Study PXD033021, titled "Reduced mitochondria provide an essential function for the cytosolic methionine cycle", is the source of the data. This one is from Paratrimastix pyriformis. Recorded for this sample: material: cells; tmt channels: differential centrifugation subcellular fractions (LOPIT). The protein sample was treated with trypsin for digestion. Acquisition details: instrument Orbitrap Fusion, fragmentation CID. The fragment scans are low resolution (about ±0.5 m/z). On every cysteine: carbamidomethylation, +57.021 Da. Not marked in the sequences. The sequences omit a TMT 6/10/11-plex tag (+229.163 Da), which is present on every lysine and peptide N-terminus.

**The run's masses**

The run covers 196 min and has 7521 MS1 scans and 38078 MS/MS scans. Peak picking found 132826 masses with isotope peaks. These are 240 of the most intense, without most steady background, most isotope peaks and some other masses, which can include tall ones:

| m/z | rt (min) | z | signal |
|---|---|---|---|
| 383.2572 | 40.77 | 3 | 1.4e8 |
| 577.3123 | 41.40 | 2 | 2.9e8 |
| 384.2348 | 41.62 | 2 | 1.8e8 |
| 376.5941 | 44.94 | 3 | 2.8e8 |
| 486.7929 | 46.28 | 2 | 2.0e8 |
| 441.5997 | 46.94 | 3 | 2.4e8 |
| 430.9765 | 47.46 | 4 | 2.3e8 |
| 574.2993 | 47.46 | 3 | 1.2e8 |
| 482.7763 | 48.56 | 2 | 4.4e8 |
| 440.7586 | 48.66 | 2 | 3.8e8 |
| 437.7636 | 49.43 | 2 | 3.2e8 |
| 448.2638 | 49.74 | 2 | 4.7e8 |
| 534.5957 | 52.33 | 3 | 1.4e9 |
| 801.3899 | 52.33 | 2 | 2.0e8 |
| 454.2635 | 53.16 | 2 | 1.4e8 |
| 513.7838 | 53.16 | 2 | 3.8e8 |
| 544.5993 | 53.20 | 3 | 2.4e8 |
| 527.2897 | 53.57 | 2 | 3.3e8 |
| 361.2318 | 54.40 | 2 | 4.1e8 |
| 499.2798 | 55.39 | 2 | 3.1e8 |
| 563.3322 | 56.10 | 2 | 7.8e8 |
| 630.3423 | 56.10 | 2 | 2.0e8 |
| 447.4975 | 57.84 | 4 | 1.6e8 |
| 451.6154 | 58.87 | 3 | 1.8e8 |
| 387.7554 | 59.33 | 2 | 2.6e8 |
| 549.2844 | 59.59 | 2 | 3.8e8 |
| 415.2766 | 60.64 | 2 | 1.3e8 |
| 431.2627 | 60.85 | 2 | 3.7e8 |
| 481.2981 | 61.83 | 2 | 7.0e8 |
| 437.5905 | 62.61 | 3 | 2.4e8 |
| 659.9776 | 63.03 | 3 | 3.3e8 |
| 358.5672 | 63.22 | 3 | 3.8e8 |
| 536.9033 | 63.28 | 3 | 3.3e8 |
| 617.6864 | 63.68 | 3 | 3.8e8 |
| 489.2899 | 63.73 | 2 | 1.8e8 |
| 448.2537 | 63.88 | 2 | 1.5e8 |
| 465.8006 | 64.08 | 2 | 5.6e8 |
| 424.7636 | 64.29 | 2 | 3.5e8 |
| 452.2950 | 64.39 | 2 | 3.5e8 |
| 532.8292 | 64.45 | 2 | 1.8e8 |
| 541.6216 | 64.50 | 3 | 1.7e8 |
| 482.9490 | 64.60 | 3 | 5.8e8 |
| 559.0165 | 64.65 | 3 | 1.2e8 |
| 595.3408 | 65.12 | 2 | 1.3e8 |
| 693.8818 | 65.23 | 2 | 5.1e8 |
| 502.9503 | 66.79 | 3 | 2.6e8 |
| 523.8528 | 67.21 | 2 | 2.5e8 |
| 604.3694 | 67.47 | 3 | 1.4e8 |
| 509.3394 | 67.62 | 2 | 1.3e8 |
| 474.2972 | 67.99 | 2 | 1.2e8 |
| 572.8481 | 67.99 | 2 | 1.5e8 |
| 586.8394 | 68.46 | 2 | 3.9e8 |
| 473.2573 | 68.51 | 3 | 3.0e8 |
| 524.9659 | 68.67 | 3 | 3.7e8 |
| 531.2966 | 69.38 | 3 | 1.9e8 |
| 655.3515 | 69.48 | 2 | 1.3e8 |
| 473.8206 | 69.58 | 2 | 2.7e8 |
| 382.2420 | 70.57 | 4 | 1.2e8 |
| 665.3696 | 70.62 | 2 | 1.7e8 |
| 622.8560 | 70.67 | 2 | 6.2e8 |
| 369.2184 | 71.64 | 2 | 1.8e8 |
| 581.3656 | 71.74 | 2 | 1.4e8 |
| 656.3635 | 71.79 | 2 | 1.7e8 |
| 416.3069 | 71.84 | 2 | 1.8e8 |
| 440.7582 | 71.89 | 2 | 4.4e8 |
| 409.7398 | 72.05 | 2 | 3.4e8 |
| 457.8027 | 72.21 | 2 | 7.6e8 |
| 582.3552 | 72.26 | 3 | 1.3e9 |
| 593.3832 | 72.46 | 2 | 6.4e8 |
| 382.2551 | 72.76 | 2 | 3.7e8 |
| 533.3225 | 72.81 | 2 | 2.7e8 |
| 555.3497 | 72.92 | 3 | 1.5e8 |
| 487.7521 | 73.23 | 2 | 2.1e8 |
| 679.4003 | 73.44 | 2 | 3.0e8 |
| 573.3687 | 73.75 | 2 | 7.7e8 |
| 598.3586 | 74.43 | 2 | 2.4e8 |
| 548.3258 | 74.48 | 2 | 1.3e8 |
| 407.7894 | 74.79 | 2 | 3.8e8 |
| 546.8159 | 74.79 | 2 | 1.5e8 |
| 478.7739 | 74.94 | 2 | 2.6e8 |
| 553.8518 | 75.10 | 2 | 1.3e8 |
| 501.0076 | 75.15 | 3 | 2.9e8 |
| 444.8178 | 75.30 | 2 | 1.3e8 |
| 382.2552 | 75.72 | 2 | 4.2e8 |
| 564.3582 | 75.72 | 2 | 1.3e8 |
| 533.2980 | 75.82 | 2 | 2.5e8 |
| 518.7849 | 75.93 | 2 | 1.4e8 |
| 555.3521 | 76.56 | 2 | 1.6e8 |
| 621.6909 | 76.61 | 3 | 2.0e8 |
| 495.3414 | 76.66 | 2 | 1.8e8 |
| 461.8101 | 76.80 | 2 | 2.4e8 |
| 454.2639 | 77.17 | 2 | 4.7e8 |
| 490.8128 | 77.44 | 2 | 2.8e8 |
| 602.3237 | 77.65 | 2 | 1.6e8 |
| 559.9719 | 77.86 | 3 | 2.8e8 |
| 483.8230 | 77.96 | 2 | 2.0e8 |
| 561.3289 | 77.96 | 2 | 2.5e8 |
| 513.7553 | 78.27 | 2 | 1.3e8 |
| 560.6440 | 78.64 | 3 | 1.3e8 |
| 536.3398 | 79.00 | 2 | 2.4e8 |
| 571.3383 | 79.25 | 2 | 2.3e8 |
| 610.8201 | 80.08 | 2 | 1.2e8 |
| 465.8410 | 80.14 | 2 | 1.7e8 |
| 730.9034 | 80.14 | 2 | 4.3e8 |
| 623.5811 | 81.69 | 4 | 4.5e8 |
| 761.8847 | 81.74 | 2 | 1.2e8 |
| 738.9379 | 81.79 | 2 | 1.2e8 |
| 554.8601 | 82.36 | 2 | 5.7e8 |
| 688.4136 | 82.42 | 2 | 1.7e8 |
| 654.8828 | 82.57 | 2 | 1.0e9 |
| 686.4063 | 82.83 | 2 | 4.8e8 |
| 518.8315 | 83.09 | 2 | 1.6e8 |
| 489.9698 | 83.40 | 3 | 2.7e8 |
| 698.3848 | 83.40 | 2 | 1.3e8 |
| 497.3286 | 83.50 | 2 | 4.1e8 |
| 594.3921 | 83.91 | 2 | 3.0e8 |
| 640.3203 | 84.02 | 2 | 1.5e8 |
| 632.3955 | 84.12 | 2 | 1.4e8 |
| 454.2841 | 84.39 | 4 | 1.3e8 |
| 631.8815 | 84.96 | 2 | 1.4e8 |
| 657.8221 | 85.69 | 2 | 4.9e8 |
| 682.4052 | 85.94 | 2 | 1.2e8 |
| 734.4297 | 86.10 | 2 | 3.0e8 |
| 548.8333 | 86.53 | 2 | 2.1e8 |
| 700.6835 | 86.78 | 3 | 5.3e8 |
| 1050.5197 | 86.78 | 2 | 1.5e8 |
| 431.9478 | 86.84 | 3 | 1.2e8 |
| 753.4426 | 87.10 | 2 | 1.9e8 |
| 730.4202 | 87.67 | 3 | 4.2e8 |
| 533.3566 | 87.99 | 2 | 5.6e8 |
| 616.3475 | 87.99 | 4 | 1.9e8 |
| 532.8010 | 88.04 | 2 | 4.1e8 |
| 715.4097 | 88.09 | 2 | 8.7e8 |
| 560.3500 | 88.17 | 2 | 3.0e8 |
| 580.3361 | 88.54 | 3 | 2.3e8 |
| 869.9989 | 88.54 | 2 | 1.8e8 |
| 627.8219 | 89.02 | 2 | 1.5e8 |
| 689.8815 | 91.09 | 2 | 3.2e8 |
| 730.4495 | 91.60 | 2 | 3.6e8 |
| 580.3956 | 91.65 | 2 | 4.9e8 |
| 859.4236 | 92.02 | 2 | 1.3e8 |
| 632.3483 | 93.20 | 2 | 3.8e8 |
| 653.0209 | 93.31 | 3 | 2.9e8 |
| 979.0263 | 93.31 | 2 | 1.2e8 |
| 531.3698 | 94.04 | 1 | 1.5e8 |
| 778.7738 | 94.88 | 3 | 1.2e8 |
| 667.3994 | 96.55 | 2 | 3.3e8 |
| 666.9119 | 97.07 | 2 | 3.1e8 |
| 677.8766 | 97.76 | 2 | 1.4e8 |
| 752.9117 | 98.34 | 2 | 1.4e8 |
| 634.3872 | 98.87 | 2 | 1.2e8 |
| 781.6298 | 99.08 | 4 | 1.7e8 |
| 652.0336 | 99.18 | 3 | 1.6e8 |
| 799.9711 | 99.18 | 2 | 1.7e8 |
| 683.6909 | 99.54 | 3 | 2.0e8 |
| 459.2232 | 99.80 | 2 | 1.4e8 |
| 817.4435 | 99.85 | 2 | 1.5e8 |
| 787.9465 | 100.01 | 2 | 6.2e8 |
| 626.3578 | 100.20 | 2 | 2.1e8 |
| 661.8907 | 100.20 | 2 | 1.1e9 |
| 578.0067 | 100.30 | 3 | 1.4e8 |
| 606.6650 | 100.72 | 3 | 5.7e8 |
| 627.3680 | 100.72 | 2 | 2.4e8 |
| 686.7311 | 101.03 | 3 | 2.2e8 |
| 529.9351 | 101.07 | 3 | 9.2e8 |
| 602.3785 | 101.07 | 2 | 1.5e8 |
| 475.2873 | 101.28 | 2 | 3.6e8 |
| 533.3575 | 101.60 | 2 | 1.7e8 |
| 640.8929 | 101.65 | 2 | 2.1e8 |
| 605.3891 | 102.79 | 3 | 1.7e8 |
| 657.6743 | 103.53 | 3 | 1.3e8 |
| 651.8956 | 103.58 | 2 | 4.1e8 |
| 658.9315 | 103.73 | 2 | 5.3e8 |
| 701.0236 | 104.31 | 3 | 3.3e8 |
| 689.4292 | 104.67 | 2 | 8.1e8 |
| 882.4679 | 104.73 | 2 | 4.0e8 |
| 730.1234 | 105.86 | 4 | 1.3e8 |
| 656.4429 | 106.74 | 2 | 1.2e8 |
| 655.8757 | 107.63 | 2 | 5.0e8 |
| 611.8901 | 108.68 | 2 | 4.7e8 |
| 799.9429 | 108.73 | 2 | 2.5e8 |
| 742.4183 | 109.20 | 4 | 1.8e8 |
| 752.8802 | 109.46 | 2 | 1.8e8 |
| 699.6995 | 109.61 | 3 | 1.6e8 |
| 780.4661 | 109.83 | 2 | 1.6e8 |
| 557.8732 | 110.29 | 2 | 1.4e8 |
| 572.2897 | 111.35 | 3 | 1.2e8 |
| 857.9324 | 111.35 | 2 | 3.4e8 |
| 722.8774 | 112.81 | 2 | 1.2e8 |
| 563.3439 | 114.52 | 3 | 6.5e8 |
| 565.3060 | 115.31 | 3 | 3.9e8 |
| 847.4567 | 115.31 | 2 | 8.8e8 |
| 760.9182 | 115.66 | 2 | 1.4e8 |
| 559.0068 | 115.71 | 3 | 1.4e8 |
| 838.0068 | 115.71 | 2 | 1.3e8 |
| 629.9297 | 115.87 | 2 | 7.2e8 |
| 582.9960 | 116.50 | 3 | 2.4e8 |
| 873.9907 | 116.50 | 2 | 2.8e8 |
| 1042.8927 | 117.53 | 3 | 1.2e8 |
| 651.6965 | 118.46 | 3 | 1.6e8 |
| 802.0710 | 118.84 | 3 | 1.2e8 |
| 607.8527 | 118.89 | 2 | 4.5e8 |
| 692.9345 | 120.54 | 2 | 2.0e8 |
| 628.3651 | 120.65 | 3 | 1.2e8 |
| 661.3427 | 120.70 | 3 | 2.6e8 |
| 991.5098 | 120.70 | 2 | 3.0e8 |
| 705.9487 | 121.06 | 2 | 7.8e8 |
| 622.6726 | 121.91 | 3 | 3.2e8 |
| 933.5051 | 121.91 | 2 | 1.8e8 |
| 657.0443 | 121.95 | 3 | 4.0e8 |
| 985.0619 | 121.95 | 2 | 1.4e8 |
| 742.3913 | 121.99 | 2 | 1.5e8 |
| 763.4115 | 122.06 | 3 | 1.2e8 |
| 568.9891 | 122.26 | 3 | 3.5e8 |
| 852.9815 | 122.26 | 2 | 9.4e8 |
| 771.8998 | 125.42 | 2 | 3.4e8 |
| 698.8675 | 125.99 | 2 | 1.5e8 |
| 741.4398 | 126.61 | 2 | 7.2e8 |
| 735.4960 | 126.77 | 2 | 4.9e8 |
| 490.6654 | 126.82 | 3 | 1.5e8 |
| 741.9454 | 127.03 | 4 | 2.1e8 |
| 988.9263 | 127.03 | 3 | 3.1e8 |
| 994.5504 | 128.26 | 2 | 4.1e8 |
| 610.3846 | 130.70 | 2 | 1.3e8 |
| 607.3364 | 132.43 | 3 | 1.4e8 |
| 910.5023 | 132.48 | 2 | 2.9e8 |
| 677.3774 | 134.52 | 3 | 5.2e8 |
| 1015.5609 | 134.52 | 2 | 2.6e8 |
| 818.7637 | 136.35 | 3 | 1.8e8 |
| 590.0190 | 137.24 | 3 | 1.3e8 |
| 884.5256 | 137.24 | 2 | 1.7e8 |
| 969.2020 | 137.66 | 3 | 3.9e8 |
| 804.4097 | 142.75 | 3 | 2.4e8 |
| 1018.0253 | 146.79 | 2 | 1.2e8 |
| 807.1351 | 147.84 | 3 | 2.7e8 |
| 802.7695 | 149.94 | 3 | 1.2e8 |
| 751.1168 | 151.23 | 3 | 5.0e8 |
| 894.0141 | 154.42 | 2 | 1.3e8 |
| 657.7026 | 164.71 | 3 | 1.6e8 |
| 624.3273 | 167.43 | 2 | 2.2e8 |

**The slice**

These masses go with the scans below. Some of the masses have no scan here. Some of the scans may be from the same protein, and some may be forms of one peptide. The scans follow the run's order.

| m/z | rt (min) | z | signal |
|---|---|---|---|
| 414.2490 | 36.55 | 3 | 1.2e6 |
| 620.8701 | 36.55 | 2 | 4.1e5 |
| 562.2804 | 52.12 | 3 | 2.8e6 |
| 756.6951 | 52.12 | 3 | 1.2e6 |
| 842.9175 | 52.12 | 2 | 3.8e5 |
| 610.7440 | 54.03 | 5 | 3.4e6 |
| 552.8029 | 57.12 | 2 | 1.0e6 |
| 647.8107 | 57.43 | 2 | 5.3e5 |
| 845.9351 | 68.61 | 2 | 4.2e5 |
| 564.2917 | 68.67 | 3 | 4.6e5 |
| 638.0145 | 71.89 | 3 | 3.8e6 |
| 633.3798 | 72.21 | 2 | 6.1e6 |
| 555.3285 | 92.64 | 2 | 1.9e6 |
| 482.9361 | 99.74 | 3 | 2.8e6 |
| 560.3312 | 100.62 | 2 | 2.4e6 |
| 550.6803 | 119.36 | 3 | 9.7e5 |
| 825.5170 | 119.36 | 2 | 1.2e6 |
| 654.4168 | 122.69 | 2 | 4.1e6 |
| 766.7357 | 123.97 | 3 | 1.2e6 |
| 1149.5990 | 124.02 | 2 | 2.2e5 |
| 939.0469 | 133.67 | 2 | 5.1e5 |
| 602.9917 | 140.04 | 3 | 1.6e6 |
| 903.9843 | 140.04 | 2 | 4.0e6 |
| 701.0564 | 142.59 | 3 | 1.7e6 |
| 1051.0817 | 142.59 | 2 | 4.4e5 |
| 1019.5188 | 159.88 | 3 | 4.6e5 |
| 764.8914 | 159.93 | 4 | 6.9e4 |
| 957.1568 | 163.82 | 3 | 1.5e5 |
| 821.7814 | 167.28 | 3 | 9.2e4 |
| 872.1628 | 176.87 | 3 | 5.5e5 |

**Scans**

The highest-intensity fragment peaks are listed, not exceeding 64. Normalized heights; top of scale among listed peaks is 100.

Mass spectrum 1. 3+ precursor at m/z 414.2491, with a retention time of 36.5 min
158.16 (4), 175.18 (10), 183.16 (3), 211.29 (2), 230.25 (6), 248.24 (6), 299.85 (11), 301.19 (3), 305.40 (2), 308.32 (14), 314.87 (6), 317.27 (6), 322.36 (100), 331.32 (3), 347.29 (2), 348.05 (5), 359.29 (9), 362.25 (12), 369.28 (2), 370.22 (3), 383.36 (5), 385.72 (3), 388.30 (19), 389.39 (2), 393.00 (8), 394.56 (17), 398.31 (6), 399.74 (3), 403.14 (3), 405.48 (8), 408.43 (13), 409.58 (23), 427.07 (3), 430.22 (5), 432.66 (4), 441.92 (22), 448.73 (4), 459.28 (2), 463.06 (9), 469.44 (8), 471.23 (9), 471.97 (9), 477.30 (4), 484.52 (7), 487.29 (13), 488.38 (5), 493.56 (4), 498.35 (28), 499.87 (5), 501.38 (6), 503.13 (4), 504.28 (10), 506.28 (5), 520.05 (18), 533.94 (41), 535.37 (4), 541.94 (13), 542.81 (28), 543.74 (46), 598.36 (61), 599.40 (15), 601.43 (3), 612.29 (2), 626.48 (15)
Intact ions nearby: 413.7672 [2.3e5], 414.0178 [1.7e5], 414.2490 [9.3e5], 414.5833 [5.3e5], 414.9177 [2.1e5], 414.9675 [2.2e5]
First choice: EAGRPLAAAR
Posterior probability: 99%
Identified fragments:
158.16 y1-NH3
175.18 y1
299.85 y6++
317.27 y3
322.36 b4++
359.29 b1
388.30 y4
389.39 y4 13C
408.43 p-H2O+++
430.22 b2
441.92 y9++
459.28 a3
463.06 b7++
487.29 b3
488.38 b3 13C
498.35 b8++
501.38 y5
533.94 b9++
598.36 y6
599.40 y6 13C

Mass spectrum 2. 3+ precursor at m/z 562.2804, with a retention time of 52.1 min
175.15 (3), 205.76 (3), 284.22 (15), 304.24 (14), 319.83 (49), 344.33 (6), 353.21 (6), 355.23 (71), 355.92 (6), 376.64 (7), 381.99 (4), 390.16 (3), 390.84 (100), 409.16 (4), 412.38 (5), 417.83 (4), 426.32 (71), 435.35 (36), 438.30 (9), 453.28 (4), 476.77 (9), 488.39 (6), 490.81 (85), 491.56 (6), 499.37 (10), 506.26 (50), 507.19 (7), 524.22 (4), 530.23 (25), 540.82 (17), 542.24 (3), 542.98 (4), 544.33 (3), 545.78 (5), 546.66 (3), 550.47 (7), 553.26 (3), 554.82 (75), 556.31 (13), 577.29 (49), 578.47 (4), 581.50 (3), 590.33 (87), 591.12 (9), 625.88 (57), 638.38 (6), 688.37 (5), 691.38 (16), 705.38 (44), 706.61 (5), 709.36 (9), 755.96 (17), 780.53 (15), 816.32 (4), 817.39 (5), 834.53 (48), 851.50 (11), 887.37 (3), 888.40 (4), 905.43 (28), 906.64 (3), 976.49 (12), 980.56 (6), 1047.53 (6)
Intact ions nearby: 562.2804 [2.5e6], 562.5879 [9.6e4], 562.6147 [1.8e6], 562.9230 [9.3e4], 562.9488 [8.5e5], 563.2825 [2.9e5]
First choice: AHEAAAAEQAAMER
Posterior probability: 99%
Identified fragments:
175.15 y1
284.22 b3++
304.24 y2
319.83 b4++
353.21 y6++
355.23 b5++
390.84 b6++
426.32 b7++
435.35 y3
438.30 b2
453.28 y8++
490.81 b8++
506.26 y4
507.19 y4 13C
524.22 y10++
554.82 b9++
556.31 p-H2O+++
577.29 y5
578.47 y5 13C
590.33 b10++
625.88 b11++
638.38 b4
688.37 y6-NH3
691.38 b12++ or b5-H2O
705.38 y6
709.36 b5
755.96 b13++
780.53 b6
817.39 y7-NH3
834.53 y7
851.50 b7
888.40 y8-NH3
905.43 y8
976.49 y9
980.56 b8
1047.53 y10

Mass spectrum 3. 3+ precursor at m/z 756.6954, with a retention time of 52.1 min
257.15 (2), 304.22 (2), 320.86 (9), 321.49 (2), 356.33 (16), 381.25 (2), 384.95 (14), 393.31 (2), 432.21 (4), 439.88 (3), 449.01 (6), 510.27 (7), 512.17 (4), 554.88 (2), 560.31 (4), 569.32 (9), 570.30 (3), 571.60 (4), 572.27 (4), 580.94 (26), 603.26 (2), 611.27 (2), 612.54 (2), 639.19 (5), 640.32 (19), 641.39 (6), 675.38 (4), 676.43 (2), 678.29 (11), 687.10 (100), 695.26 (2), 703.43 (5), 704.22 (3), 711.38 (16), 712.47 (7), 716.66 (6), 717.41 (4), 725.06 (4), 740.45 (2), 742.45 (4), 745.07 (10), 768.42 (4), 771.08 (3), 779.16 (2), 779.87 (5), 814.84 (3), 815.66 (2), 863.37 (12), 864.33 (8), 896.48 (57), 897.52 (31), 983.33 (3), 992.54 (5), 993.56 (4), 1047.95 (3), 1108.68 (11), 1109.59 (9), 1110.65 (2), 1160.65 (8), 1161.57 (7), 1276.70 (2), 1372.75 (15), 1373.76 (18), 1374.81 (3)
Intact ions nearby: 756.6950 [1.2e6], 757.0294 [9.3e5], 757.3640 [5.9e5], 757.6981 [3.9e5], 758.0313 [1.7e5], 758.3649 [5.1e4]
First choice: GPQGAAGQPDPAETSDQQER
Posterior probability: 99%
Identified fragments:
304.22 y2
320.86 b5++
356.33 a2 or b6++
384.95 b7++
432.21 y3
512.17 b3
560.31 y4
569.32 b4
570.30 b4 13C
580.94 y10++
603.26 b11++
640.32 b5
641.39 b5 13C
675.38 y5
676.43 y5 13C
678.29 y12-NH3++ or y12-H2O++
687.10 y12++
703.43 b13++
711.38 b6
712.47 b6 13C
740.45 a7
745.07 b14-H2O++
768.42 b7
814.84 y15++
863.37 y7
864.33 y7 13C
896.48 b8
897.52 b8 13C
992.54 y8
993.56 b9
1108.68 b10
1109.59 b10 13C
1160.65 y10
1161.57 y10 13C
1276.70 b12
1372.75 y12

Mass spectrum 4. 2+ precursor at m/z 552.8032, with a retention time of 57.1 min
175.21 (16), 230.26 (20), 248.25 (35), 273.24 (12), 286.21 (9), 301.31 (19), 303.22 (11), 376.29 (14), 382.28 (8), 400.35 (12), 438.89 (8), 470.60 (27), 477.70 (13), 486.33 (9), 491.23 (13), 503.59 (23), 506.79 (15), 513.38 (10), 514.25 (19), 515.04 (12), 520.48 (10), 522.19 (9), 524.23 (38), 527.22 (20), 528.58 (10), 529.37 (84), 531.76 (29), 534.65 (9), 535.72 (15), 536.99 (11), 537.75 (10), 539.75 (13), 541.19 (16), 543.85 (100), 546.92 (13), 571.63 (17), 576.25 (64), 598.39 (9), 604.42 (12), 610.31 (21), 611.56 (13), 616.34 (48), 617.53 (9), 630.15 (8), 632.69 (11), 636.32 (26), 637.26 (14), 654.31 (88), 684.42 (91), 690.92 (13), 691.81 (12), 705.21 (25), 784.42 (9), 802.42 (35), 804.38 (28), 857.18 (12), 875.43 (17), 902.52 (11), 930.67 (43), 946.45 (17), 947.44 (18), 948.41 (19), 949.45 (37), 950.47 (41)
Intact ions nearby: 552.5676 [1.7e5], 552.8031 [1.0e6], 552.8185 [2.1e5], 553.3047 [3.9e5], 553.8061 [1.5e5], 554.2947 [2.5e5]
First choice: AVESWQR
Posterior probability: 99%
Identified fragments:
175.21 y1
273.24 a1
301.31 b1
303.22 y2
382.28 b2-H2O
400.35 b2
529.37 b3
543.85 p-H2O++
576.25 y4
598.39 b4-H2O
616.34 b4
617.53 b4 13C
705.21 y5
784.42 b5-H2O
802.42 b5
804.38 y6

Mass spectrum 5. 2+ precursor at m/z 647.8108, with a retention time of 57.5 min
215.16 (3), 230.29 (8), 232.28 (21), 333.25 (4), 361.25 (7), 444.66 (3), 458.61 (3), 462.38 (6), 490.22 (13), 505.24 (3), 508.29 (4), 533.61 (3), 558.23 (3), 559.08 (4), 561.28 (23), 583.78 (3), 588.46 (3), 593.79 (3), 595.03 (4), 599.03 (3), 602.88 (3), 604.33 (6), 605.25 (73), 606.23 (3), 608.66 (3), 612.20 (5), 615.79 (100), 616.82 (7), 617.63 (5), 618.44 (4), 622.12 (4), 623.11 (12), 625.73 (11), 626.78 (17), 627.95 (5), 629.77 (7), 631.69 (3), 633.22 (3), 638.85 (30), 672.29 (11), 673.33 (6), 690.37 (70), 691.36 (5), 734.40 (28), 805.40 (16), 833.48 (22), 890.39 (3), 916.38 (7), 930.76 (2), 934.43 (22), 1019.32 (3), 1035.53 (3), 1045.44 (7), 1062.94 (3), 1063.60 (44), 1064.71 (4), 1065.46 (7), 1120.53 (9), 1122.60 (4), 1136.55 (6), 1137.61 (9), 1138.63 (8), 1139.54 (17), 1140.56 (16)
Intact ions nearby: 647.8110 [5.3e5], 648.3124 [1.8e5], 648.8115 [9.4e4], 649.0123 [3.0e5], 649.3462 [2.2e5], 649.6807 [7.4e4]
First choice: MEDEVTEGR
Posterior probability: 99%
Identified fragments:
215.16 y2-NH3
232.28 y2
333.25 a1
490.22 b2
561.28 y5
605.25 b3
606.23 b3 13C
638.85 p-H2O++
672.29 y6-H2O
690.37 y6
691.36 y6 13C
734.40 b4
805.40 y7
833.48 b5
934.43 y8 or b6
1035.53 a7
1045.44 b7-H2O
1063.60 b7
1064.71 b7 13C
1120.53 b8

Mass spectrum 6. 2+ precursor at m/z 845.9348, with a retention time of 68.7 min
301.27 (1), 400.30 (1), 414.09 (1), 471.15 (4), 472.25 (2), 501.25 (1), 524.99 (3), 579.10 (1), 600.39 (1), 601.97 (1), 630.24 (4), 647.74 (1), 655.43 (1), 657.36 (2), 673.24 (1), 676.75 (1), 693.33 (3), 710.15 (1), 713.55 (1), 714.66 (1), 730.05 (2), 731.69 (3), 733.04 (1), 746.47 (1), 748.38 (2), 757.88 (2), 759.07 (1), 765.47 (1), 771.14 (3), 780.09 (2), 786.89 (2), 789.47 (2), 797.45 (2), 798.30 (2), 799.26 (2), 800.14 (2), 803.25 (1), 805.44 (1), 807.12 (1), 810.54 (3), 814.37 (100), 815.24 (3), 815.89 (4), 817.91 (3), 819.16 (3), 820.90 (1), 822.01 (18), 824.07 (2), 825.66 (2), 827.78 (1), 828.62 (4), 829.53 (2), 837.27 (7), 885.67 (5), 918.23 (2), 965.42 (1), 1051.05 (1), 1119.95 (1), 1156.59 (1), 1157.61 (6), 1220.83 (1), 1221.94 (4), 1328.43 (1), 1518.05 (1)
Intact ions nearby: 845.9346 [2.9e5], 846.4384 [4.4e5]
First choice: AVSSAGM[Oxidation]ELEGPAAR
Posterior probability: 90%
Identified fragments:
471.15 y5

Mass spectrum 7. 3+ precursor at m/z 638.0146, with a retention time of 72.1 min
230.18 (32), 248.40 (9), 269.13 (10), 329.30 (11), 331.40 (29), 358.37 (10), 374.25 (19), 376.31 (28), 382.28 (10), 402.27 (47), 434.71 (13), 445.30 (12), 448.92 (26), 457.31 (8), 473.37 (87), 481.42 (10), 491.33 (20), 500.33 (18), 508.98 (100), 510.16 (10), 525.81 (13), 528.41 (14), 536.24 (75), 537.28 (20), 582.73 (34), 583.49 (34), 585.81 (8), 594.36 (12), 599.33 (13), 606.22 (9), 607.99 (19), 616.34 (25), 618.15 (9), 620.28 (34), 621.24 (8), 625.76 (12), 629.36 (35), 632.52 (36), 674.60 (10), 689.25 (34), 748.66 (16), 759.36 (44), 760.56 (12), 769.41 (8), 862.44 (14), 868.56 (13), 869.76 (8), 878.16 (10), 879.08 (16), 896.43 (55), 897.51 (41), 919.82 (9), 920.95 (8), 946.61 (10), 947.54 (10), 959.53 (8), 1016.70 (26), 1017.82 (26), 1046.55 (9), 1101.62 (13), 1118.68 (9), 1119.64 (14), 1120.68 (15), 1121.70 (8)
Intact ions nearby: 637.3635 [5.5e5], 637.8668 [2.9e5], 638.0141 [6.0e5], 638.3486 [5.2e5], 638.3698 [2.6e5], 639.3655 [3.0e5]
First choice: NALACHPGNLVCK
Posterior probability: 99%
Identified fragments:
376.31 y1
448.92 b6++
500.33 a3
508.98 y7++
525.81 b8++
528.41 b3
536.24 y2
537.28 y2 13C
582.73 b9++
599.33 b4
689.25 b11++
759.36 b5
760.56 b5 13C
862.44 y5
896.43 b6
1016.70 y7

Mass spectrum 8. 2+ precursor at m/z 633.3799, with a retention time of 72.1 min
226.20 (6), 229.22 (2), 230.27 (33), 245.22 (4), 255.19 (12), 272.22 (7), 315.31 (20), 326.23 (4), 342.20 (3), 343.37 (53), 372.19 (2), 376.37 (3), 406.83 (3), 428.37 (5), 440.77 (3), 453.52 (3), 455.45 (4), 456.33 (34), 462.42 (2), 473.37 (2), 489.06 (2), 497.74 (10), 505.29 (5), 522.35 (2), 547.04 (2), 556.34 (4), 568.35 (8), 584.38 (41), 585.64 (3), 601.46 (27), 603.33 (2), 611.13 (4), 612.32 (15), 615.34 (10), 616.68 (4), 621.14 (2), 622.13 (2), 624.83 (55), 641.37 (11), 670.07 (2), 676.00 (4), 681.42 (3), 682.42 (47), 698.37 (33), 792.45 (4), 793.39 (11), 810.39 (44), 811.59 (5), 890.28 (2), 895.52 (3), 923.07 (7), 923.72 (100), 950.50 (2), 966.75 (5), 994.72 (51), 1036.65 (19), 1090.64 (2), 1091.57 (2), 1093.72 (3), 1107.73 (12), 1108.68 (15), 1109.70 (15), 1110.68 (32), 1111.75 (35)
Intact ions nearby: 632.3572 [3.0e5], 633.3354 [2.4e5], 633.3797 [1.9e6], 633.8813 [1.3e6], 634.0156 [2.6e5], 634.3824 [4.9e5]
First choice: LLQGGPQAPR
Posterior probability: 99%
Identified fragments:
255.19 y2-NH3
272.22 y2
315.31 a1
326.23 y3-NH3
343.37 b1 or y3
428.37 a2
456.33 b2
556.34 a3
568.35 y5
584.38 b3
624.83 p-H2O++
641.37 b4
681.42 b5-NH3
682.42 y7
698.37 b5
792.45 y8-H2O
793.39 y8-NH3
810.39 y8
811.59 y8 13C
923.72 y9 or b7
994.72 b8
1091.57 b9

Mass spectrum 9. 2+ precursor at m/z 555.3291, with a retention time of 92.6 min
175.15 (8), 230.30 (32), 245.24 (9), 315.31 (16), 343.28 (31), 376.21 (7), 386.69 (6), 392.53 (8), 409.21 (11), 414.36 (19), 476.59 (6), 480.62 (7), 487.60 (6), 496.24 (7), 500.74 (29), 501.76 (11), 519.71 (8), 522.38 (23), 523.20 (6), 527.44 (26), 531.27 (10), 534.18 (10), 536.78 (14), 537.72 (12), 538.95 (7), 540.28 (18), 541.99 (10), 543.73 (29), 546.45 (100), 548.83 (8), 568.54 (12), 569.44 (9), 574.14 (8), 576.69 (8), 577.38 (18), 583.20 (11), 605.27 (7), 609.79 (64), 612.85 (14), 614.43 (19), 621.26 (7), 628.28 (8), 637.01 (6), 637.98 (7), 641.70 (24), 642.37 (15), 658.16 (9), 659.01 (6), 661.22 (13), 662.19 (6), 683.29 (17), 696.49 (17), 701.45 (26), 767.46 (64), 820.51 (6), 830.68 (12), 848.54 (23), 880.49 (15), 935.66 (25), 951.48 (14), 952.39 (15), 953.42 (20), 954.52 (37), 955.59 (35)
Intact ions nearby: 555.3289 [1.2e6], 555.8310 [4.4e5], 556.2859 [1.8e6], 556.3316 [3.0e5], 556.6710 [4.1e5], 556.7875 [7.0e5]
First choice: LALSSFSR
Posterior probability: 99%
Identified fragments:
175.15 y1
315.31 a1
343.28 b1
409.21 y3
414.36 b2
496.24 y4
527.44 b3
546.45 p-H2O++
583.20 y5
614.43 b4
696.49 y6
701.45 b5
767.46 y7
820.51 a6
848.54 b6
935.66 b7

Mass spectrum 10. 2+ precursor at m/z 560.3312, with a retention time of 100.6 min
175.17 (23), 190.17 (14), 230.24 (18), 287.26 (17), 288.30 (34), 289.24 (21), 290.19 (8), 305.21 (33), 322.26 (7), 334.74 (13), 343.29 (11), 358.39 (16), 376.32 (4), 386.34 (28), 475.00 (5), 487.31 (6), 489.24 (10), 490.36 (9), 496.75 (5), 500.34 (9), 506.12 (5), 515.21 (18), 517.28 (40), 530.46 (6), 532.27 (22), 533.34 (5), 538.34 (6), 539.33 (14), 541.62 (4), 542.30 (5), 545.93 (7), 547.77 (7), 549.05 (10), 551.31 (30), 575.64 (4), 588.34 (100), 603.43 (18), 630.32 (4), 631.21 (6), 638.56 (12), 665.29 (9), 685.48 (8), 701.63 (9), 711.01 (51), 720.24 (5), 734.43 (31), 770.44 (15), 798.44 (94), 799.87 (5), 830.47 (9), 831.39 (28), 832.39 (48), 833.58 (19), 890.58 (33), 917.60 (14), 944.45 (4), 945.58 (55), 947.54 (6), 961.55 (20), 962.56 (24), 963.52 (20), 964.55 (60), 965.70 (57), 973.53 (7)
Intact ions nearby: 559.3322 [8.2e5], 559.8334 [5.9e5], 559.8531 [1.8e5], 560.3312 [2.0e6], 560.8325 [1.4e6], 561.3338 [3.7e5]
First choice: GVMAPIFR
Posterior probability: 99%
Identified fragments:
175.17 y1
287.26 b1
305.21 y2-NH3
322.26 y2
358.39 a2
386.34 b2
489.24 a3
500.34 b3-NH3
517.28 b3
532.27 y4
533.34 y4 13C
551.31 p-H2O++
588.34 b4
603.43 y5
685.48 b5
734.43 y6
798.44 b6
917.60 a7
945.58 b7

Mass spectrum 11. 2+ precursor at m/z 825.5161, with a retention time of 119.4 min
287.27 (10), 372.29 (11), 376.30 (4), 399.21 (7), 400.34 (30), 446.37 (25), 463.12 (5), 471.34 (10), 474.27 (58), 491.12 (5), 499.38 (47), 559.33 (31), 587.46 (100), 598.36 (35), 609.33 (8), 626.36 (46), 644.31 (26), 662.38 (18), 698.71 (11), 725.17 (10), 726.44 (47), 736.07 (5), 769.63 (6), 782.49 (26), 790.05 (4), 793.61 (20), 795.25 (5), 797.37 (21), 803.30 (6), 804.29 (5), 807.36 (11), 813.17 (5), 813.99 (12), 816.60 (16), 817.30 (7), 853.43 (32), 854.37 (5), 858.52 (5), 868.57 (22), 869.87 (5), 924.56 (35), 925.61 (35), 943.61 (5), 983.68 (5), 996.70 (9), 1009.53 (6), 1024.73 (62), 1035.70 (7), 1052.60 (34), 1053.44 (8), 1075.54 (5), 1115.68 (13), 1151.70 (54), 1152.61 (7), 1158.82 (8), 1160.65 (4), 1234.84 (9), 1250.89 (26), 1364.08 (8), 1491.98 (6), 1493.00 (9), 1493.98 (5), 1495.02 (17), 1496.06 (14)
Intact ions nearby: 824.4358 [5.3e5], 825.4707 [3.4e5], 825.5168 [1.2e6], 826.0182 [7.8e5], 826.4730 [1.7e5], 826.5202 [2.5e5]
First choice: GLVVQAAGVPILQR
Posterior probability: 99%
Identified fragments:
287.27 b1
372.29 a2
399.21 y3-NH3
400.34 b2
471.34 a3
499.38 b3
598.36 b4
609.33 y5-NH3
626.36 y5
726.44 b5
769.63 a6
782.49 y7
797.37 b6
816.60 p-H2O++
853.43 y8
854.37 y8 13C
868.57 b7
924.56 y9
1024.73 b9
1035.70 y10-NH3
1052.60 y10
1053.44 y10 13C
1151.70 y11
1152.61 y11 13C
1234.84 b11
1250.89 y12

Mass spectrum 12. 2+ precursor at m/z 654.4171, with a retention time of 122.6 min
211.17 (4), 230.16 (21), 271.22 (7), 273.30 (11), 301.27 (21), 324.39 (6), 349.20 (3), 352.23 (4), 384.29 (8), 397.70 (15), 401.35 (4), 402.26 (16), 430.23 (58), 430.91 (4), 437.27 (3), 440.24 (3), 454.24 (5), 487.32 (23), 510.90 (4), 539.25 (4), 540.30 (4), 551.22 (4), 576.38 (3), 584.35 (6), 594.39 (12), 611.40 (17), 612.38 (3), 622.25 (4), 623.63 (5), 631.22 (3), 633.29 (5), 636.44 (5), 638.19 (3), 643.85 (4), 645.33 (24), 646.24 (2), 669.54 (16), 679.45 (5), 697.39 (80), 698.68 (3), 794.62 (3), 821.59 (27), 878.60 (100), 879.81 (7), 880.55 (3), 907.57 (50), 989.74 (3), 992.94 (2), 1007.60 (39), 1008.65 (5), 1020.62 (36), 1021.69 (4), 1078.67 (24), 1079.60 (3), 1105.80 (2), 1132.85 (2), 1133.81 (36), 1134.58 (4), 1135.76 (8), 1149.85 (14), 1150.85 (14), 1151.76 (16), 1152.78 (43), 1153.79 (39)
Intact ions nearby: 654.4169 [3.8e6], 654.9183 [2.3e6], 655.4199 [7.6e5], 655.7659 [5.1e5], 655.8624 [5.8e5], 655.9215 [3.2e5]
First choice: AEGPLPLLLR
Posterior probability: 99%
Identified fragments:
271.22 y2-NH3
273.30 a1
301.27 b1
384.29 y3-NH3
401.35 y3
402.26 a2
430.23 b2
487.32 b3
584.35 b4
594.39 y5-NH3
611.40 y5
612.38 y5 13C
645.33 p-H2O++
679.45 b5-H2O
697.39 b5
794.62 b6
821.59 y7
878.60 y8
907.57 b7
1007.60 y9
1008.65 y9 13C
1020.62 b8
1021.69 b8 13C
1105.80 a9
1133.81 b9

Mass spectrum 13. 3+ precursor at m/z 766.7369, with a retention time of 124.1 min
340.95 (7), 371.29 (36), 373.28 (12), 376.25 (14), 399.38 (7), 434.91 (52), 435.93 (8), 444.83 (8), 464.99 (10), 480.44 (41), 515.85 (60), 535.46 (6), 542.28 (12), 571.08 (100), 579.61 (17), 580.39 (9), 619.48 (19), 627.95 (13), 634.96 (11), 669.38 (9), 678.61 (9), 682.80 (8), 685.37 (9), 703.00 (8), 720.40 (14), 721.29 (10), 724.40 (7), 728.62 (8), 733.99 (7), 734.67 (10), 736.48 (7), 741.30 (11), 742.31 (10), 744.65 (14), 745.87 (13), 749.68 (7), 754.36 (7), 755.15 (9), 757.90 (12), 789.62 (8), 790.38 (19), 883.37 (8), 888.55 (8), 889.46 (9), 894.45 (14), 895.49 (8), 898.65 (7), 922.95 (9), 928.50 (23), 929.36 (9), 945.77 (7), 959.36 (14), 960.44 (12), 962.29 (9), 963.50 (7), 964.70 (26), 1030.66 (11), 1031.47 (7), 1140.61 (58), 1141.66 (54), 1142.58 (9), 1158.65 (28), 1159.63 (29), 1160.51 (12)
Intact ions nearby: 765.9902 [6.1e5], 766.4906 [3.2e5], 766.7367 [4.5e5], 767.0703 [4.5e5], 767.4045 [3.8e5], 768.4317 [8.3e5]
First choice: LAQWCAAQPDPSPLYPVR
Posterior probability: 99%
Identified fragments:
371.29 y3
464.99 y8++
480.44 b6++
515.85 b7++
542.28 b3
571.08 y10++
619.48 b9-H2O++
634.96 y11++
734.67 b11++
888.55 b5
928.50 y8
929.36 y8 13C
964.70 b15++
1030.66 b7
1031.47 b7 13C
1140.61 y10
1158.65 b8

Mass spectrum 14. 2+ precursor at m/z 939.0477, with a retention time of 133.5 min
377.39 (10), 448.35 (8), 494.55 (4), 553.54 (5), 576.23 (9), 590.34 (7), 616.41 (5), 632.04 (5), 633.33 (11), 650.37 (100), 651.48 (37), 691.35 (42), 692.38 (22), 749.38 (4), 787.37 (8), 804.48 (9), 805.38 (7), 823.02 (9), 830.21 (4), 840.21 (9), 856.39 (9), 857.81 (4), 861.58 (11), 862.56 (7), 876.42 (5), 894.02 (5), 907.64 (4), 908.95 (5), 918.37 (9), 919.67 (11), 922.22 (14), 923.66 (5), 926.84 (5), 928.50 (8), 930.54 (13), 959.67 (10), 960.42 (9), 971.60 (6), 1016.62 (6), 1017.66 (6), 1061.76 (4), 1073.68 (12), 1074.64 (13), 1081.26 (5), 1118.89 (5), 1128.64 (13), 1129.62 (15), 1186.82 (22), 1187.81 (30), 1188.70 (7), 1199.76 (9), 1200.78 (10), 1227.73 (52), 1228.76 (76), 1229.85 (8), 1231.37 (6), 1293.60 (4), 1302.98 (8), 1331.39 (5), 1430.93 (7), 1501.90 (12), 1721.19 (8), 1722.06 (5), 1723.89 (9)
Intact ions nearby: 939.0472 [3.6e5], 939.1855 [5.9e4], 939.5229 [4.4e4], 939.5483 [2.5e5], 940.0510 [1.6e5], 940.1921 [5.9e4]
First choice: FAQDLGGPLVPPAPLR
Posterior probability: 99%
Identified fragments:
377.39 b1
448.35 b2
553.54 y5
576.23 b3
633.33 y6-NH3
650.37 y6
651.48 y6 13C
691.35 b4
692.38 b4 13C
749.38 y7
787.37 b5-NH3
804.48 b5
861.58 b6
918.37 b7
959.67 y9
1016.62 y10
1073.68 y11
1128.64 b9
1186.82 y12
1199.76 a10
1227.73 b10

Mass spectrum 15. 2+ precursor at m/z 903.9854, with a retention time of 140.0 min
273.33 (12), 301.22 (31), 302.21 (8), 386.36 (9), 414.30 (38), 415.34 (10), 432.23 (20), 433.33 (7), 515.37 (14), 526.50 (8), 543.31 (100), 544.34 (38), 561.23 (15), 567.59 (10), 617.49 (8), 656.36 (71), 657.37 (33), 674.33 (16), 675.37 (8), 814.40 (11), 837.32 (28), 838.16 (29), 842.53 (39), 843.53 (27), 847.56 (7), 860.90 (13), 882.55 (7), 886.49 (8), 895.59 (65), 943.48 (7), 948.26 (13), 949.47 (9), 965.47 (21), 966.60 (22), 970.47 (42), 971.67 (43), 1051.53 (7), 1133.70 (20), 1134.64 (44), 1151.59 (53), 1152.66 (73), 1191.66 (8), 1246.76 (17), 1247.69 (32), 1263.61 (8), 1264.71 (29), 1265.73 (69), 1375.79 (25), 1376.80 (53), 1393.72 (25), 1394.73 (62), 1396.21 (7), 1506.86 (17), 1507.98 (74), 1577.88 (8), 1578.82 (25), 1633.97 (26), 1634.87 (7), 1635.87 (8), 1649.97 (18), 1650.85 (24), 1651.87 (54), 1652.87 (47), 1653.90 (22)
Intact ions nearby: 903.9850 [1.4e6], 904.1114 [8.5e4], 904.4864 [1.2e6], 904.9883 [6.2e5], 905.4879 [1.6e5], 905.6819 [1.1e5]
First choice: AIELWQYIEQER
Posterior probability: 99%
Identified fragments:
273.33 a1
301.22 b1
386.36 a2
414.30 b2
415.34 b2 13C
432.23 y3
433.33 y3 13C
515.37 a3
543.31 b3
544.34 b3 13C
561.23 y4
656.36 b4
657.37 b4 13C
674.33 y5
675.37 y5 13C
837.32 y6
842.53 b5
843.53 b5 13C
965.47 y7
970.47 b6
1133.70 b7
1151.59 y8
1246.76 b8
1264.71 y9
1375.79 b9
1393.72 y10
1506.86 y11

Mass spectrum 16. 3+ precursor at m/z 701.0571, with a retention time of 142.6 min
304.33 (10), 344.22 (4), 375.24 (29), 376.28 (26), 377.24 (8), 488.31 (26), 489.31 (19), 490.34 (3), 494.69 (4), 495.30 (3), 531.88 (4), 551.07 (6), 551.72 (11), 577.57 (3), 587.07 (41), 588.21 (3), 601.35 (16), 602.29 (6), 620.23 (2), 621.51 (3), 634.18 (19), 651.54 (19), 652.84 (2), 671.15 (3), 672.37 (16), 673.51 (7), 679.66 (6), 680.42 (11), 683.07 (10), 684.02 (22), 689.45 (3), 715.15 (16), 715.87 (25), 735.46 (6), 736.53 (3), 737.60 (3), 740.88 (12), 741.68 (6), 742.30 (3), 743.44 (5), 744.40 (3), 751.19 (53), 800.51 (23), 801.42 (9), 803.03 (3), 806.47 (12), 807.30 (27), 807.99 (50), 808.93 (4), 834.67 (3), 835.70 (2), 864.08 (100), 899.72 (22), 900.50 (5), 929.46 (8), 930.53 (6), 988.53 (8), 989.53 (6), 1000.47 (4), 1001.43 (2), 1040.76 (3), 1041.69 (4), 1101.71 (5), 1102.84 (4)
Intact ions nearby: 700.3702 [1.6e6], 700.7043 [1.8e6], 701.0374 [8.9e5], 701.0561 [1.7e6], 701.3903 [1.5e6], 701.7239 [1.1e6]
First choice: MLLQSGELAEGAAILAER
Posterior probability: 99%
Identified fragments:
304.33 y2
375.24 y3
488.31 y4
587.07 b9++
601.35 y5
602.29 y5 13C
651.54 b10++
672.37 y6
673.51 y6 13C
715.87 b12++
743.44 y7
744.40 y7 13C
751.19 b13++
800.51 y8
801.42 y8 13C
807.30 b14++
864.08 b15++
899.72 b16++
929.46 y9
930.53 y9 13C
988.53 b7
989.53 b7 13C
1000.47 y10
1001.43 y10 13C
1101.71 b8

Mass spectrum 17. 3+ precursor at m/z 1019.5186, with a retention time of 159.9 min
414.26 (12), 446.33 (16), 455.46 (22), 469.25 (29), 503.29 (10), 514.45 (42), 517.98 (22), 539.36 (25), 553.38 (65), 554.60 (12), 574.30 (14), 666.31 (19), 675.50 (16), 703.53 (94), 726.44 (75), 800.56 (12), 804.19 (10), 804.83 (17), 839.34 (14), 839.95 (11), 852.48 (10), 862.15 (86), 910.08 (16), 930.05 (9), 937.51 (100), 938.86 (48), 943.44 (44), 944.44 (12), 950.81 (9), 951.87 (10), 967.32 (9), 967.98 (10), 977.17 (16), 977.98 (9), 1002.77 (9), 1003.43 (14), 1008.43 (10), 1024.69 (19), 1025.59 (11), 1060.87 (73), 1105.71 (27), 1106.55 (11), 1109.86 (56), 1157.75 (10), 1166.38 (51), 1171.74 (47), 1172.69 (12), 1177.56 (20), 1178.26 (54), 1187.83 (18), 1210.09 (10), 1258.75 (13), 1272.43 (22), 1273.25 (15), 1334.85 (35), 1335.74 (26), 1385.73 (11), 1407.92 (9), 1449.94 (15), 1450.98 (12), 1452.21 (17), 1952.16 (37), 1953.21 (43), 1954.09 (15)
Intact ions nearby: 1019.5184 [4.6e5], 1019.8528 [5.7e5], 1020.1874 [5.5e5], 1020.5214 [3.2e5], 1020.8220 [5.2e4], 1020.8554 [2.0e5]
First choice: ALCEPHPAPEFEDYFGQLPDLLLR
Posterior probability: 99%
Identified fragments:
414.26 b2
469.25 b6++
514.45 y4
517.98 b7++
553.38 b8++
574.30 b3
666.31 b10++
675.50 a4
703.53 b4
726.44 y6
800.56 b5
804.83 b12++
862.15 b13++
937.51 b6
943.44 b14++
1024.69 y9
1025.59 y9 13C
1060.87 y18++
1105.71 b8
1106.55 b8 13C
1109.86 b17++
1166.38 b18++
1171.74 y10
1172.69 y10 13C
1177.56 y20++
1272.43 b20++
1334.85 y11
1335.74 y11 13C
1449.94 y12
1450.98 y12 13C
1952.16 y16
1953.21 y16 13C

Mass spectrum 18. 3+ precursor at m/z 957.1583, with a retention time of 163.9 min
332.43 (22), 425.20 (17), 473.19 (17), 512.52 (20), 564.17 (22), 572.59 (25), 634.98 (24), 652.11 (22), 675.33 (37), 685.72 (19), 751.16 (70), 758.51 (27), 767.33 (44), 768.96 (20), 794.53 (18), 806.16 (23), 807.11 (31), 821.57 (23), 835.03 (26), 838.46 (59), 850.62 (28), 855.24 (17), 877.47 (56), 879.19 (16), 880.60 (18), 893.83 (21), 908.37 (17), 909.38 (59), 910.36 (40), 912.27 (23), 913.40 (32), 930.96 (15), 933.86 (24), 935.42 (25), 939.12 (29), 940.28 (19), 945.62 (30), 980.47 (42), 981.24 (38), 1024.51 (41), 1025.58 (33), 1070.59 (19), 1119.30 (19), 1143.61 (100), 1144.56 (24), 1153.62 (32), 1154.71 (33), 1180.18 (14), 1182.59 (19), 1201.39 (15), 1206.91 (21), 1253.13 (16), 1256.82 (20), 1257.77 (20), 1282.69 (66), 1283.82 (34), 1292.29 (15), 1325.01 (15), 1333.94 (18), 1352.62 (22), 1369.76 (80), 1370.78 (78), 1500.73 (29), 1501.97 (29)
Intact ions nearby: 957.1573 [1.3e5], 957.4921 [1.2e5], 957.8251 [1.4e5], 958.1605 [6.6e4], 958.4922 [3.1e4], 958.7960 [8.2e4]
First choice: GLFQMAFEESPFLYAAADQVHLR
Posterior probability: 99%
Identified fragments:
425.20 y3
675.33 b4
751.16 y13++
767.33 y6
794.53 y14++
838.46 y7
877.47 b6
909.38 y8
910.36 y8 13C
945.62 b14++
980.47 y9
1024.51 b7
1025.58 b7 13C
1143.61 y10
1144.56 y10 13C
1153.62 b8
1282.69 b9
1283.82 b9 13C
1292.29 y22++
1352.62 b10-NH3
1369.76 b10
1370.78 b10 13C
1500.73 y13

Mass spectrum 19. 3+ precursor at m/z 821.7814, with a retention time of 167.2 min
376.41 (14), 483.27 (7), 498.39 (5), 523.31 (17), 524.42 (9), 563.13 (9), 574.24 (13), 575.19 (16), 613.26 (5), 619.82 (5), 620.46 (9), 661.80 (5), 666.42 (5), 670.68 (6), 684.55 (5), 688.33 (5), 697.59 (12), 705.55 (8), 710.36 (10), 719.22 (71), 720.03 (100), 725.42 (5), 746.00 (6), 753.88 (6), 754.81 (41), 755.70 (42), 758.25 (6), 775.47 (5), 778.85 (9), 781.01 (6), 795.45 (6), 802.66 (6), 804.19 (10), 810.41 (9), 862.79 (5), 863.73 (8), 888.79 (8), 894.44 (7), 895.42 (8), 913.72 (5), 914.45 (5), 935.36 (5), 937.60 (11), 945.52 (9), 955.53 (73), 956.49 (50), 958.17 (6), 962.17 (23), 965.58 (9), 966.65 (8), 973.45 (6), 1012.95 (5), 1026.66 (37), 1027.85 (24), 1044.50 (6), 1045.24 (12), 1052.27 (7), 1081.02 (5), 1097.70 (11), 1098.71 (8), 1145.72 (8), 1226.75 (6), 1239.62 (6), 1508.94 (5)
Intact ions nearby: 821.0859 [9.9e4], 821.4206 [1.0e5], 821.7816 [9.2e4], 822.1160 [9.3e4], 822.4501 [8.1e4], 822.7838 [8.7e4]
First choice: YFGLALACIQAAPGLLAEAER
Posterior probability: 99%
Identified fragments:
575.19 y5
613.26 y12++
688.33 y6
710.36 b4
719.22 b11++
746.00 b12-H2O++
754.81 b12++
888.79 b15++
894.44 b6
937.60 y9-H2O or a7
945.52 b16++
955.53 y9
956.49 y9 13C
965.58 b7
1026.66 y10
1027.85 y10 13C
1045.24 b18++
1097.70 y11
1098.71 y11 13C
1508.94 b12

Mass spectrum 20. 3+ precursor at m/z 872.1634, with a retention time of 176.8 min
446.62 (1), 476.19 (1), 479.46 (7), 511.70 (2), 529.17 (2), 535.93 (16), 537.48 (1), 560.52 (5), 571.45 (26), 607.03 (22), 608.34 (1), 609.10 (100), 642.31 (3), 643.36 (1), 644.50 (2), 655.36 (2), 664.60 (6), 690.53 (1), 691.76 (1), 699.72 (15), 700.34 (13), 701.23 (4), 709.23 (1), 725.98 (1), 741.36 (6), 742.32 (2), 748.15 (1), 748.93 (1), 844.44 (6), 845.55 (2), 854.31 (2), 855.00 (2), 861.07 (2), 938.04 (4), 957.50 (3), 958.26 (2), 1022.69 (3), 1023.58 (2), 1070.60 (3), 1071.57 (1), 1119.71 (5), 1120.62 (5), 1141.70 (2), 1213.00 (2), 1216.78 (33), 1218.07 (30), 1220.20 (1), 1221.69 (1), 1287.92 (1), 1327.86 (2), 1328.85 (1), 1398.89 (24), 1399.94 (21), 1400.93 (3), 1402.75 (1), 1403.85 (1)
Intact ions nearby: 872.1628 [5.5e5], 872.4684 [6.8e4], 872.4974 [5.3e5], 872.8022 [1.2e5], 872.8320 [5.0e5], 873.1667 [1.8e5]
First choice: DALLSDLLAADAPPPALPDGLLAR
Posterior probability: 99%
Identified fragments:
511.70 y10++
535.93 b8++
560.52 y11++
571.45 b9++
607.03 b10++
609.10 y12++
642.31 b4
643.36 b4 13C
699.72 b12++
741.36 y7
742.32 y7 13C
844.44 b6
845.55 b6 13C
854.31 y8
957.50 b7
1022.69 y10
1023.58 y10 13C
1070.60 b8
1071.57 b8 13C
1216.78 y12
1398.89 b12
1399.94 b12 13C

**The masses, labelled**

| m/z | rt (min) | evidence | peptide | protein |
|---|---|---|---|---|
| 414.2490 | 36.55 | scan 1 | EAGRPLAAAR | tRNA-splicing endonuclease positive effector (A0ABQ8U5S2) |
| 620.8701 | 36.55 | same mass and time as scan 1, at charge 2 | EAGRPLAAAR | tRNA-splicing endonuclease positive effector (A0ABQ8U5S2) |
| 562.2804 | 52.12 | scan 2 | AHEAAAAEQAAMER | tRNA-splicing endonuclease positive effector (A0ABQ8U5S2) |
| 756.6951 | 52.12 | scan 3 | GPQGAAGQPDPAETSDQQER | tRNA-splicing endonuclease positive effector (A0ABQ8U5S2) |
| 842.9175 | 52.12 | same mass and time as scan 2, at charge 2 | AHEAAAAEQAAMER | tRNA-splicing endonuclease positive effector (A0ABQ8U5S2) |
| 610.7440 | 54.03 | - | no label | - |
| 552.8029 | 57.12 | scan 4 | AVESWQR | tRNA-splicing endonuclease positive effector (A0ABQ8U5S2) |
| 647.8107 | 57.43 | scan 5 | MEDEVTEGR | tRNA-splicing endonuclease positive effector (A0ABQ8U5S2) |
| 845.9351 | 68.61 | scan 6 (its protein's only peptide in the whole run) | AVSSAGM[Oxidation]ELEGPAAR | Serine/threonine-protein kinase Chk2 (A0ABQ8UQF8) (rests on one peptide) |
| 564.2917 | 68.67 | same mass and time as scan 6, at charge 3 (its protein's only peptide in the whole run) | AVSSAGM[Oxidation]ELEGPAAR | Serine/threonine-protein kinase Chk2 (A0ABQ8UQF8) (rests on one peptide) |
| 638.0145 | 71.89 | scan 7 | NALACHPGNLVCK | Thioesterase superfamily (A0ABQ8UXB0) |
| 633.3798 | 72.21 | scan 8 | LLQGGPQAPR | tRNA-splicing endonuclease positive effector (A0ABQ8U5S2) |
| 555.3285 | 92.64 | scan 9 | LALSSFSR | tRNA-splicing endonuclease positive effector (A0ABQ8U5S2) |
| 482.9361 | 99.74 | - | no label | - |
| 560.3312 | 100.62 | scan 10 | GVMAPIFR | tRNA-splicing endonuclease positive effector (A0ABQ8U5S2) |
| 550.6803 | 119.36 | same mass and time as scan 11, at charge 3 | GLVVQAAGVPILQR | tRNA-splicing endonuclease positive effector (A0ABQ8U5S2) |
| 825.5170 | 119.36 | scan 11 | GLVVQAAGVPILQR | tRNA-splicing endonuclease positive effector (A0ABQ8U5S2) |
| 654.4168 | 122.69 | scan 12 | AEGPLPLLLR | tRNA-splicing endonuclease positive effector (A0ABQ8U5S2) |
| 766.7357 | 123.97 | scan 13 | LAQWCAAQPDPSPLYPVR | tRNA-splicing endonuclease positive effector (A0ABQ8U5S2) |
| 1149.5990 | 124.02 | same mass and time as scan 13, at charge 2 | LAQWCAAQPDPSPLYPVR | tRNA-splicing endonuclease positive effector (A0ABQ8U5S2) |
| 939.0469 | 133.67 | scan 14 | FAQDLGGPLVPPAPLR | tRNA-splicing endonuclease positive effector (A0ABQ8U5S2) |
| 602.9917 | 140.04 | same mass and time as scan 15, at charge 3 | AIELWQYIEQER | Thioesterase superfamily (A0ABQ8UXB0) |
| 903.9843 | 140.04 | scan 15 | AIELWQYIEQER | Thioesterase superfamily (A0ABQ8UXB0) |
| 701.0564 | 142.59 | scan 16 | MLLQSGELAEGAAILAER | tRNA-splicing endonuclease positive effector (A0ABQ8U5S2) |
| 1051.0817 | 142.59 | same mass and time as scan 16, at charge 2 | MLLQSGELAEGAAILAER | tRNA-splicing endonuclease positive effector (A0ABQ8U5S2) |
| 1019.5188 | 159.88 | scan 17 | ALCEPHPAPEFEDYFGQLPDLLLR | tRNA-splicing endonuclease positive effector (A0ABQ8U5S2) |
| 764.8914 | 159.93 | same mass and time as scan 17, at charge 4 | ALCEPHPAPEFEDYFGQLPDLLLR | tRNA-splicing endonuclease positive effector (A0ABQ8U5S2) |
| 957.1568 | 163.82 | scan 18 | GLFQMAFEESPFLYAAADQVHLR | tRNA-splicing endonuclease positive effector (A0ABQ8U5S2) |
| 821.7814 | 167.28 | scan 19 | YFGLALACIQAAPGLLAEAER | tRNA-splicing endonuclease positive effector (A0ABQ8U5S2) |
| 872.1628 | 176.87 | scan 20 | DALLSDLLAADAPPPALPDGLLAR | tRNA-splicing endonuclease positive effector (A0ABQ8U5S2) |

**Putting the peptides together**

- Scans 1, 2, 3, 4, 5, 8, 9, 10, 11, 12, 13, 14, 16, 17, 18, 19 and 20: 17 peptides of tRNA-splicing endonuclease positive effector (PAPYR_10549, A0ABQ8U5S2). These scans cover residues 392-412, 569-592, 917-930, 1100-1119, 1129-1142, 1402-1410, 1651-1658, 1697-1706, 1974-1983, 2388-2405, 2430-2436, 2459-2474, 2584-2593, 2730-2752, 2768-2775 and 2898-2939 of its 3214 residues.
- Scans 7 and 15: 2 peptides of Thioesterase superfamily (PAPYR_768, A0ABQ8UXB0). These scans cover residues 45-57 and 140-151 of its 166 residues.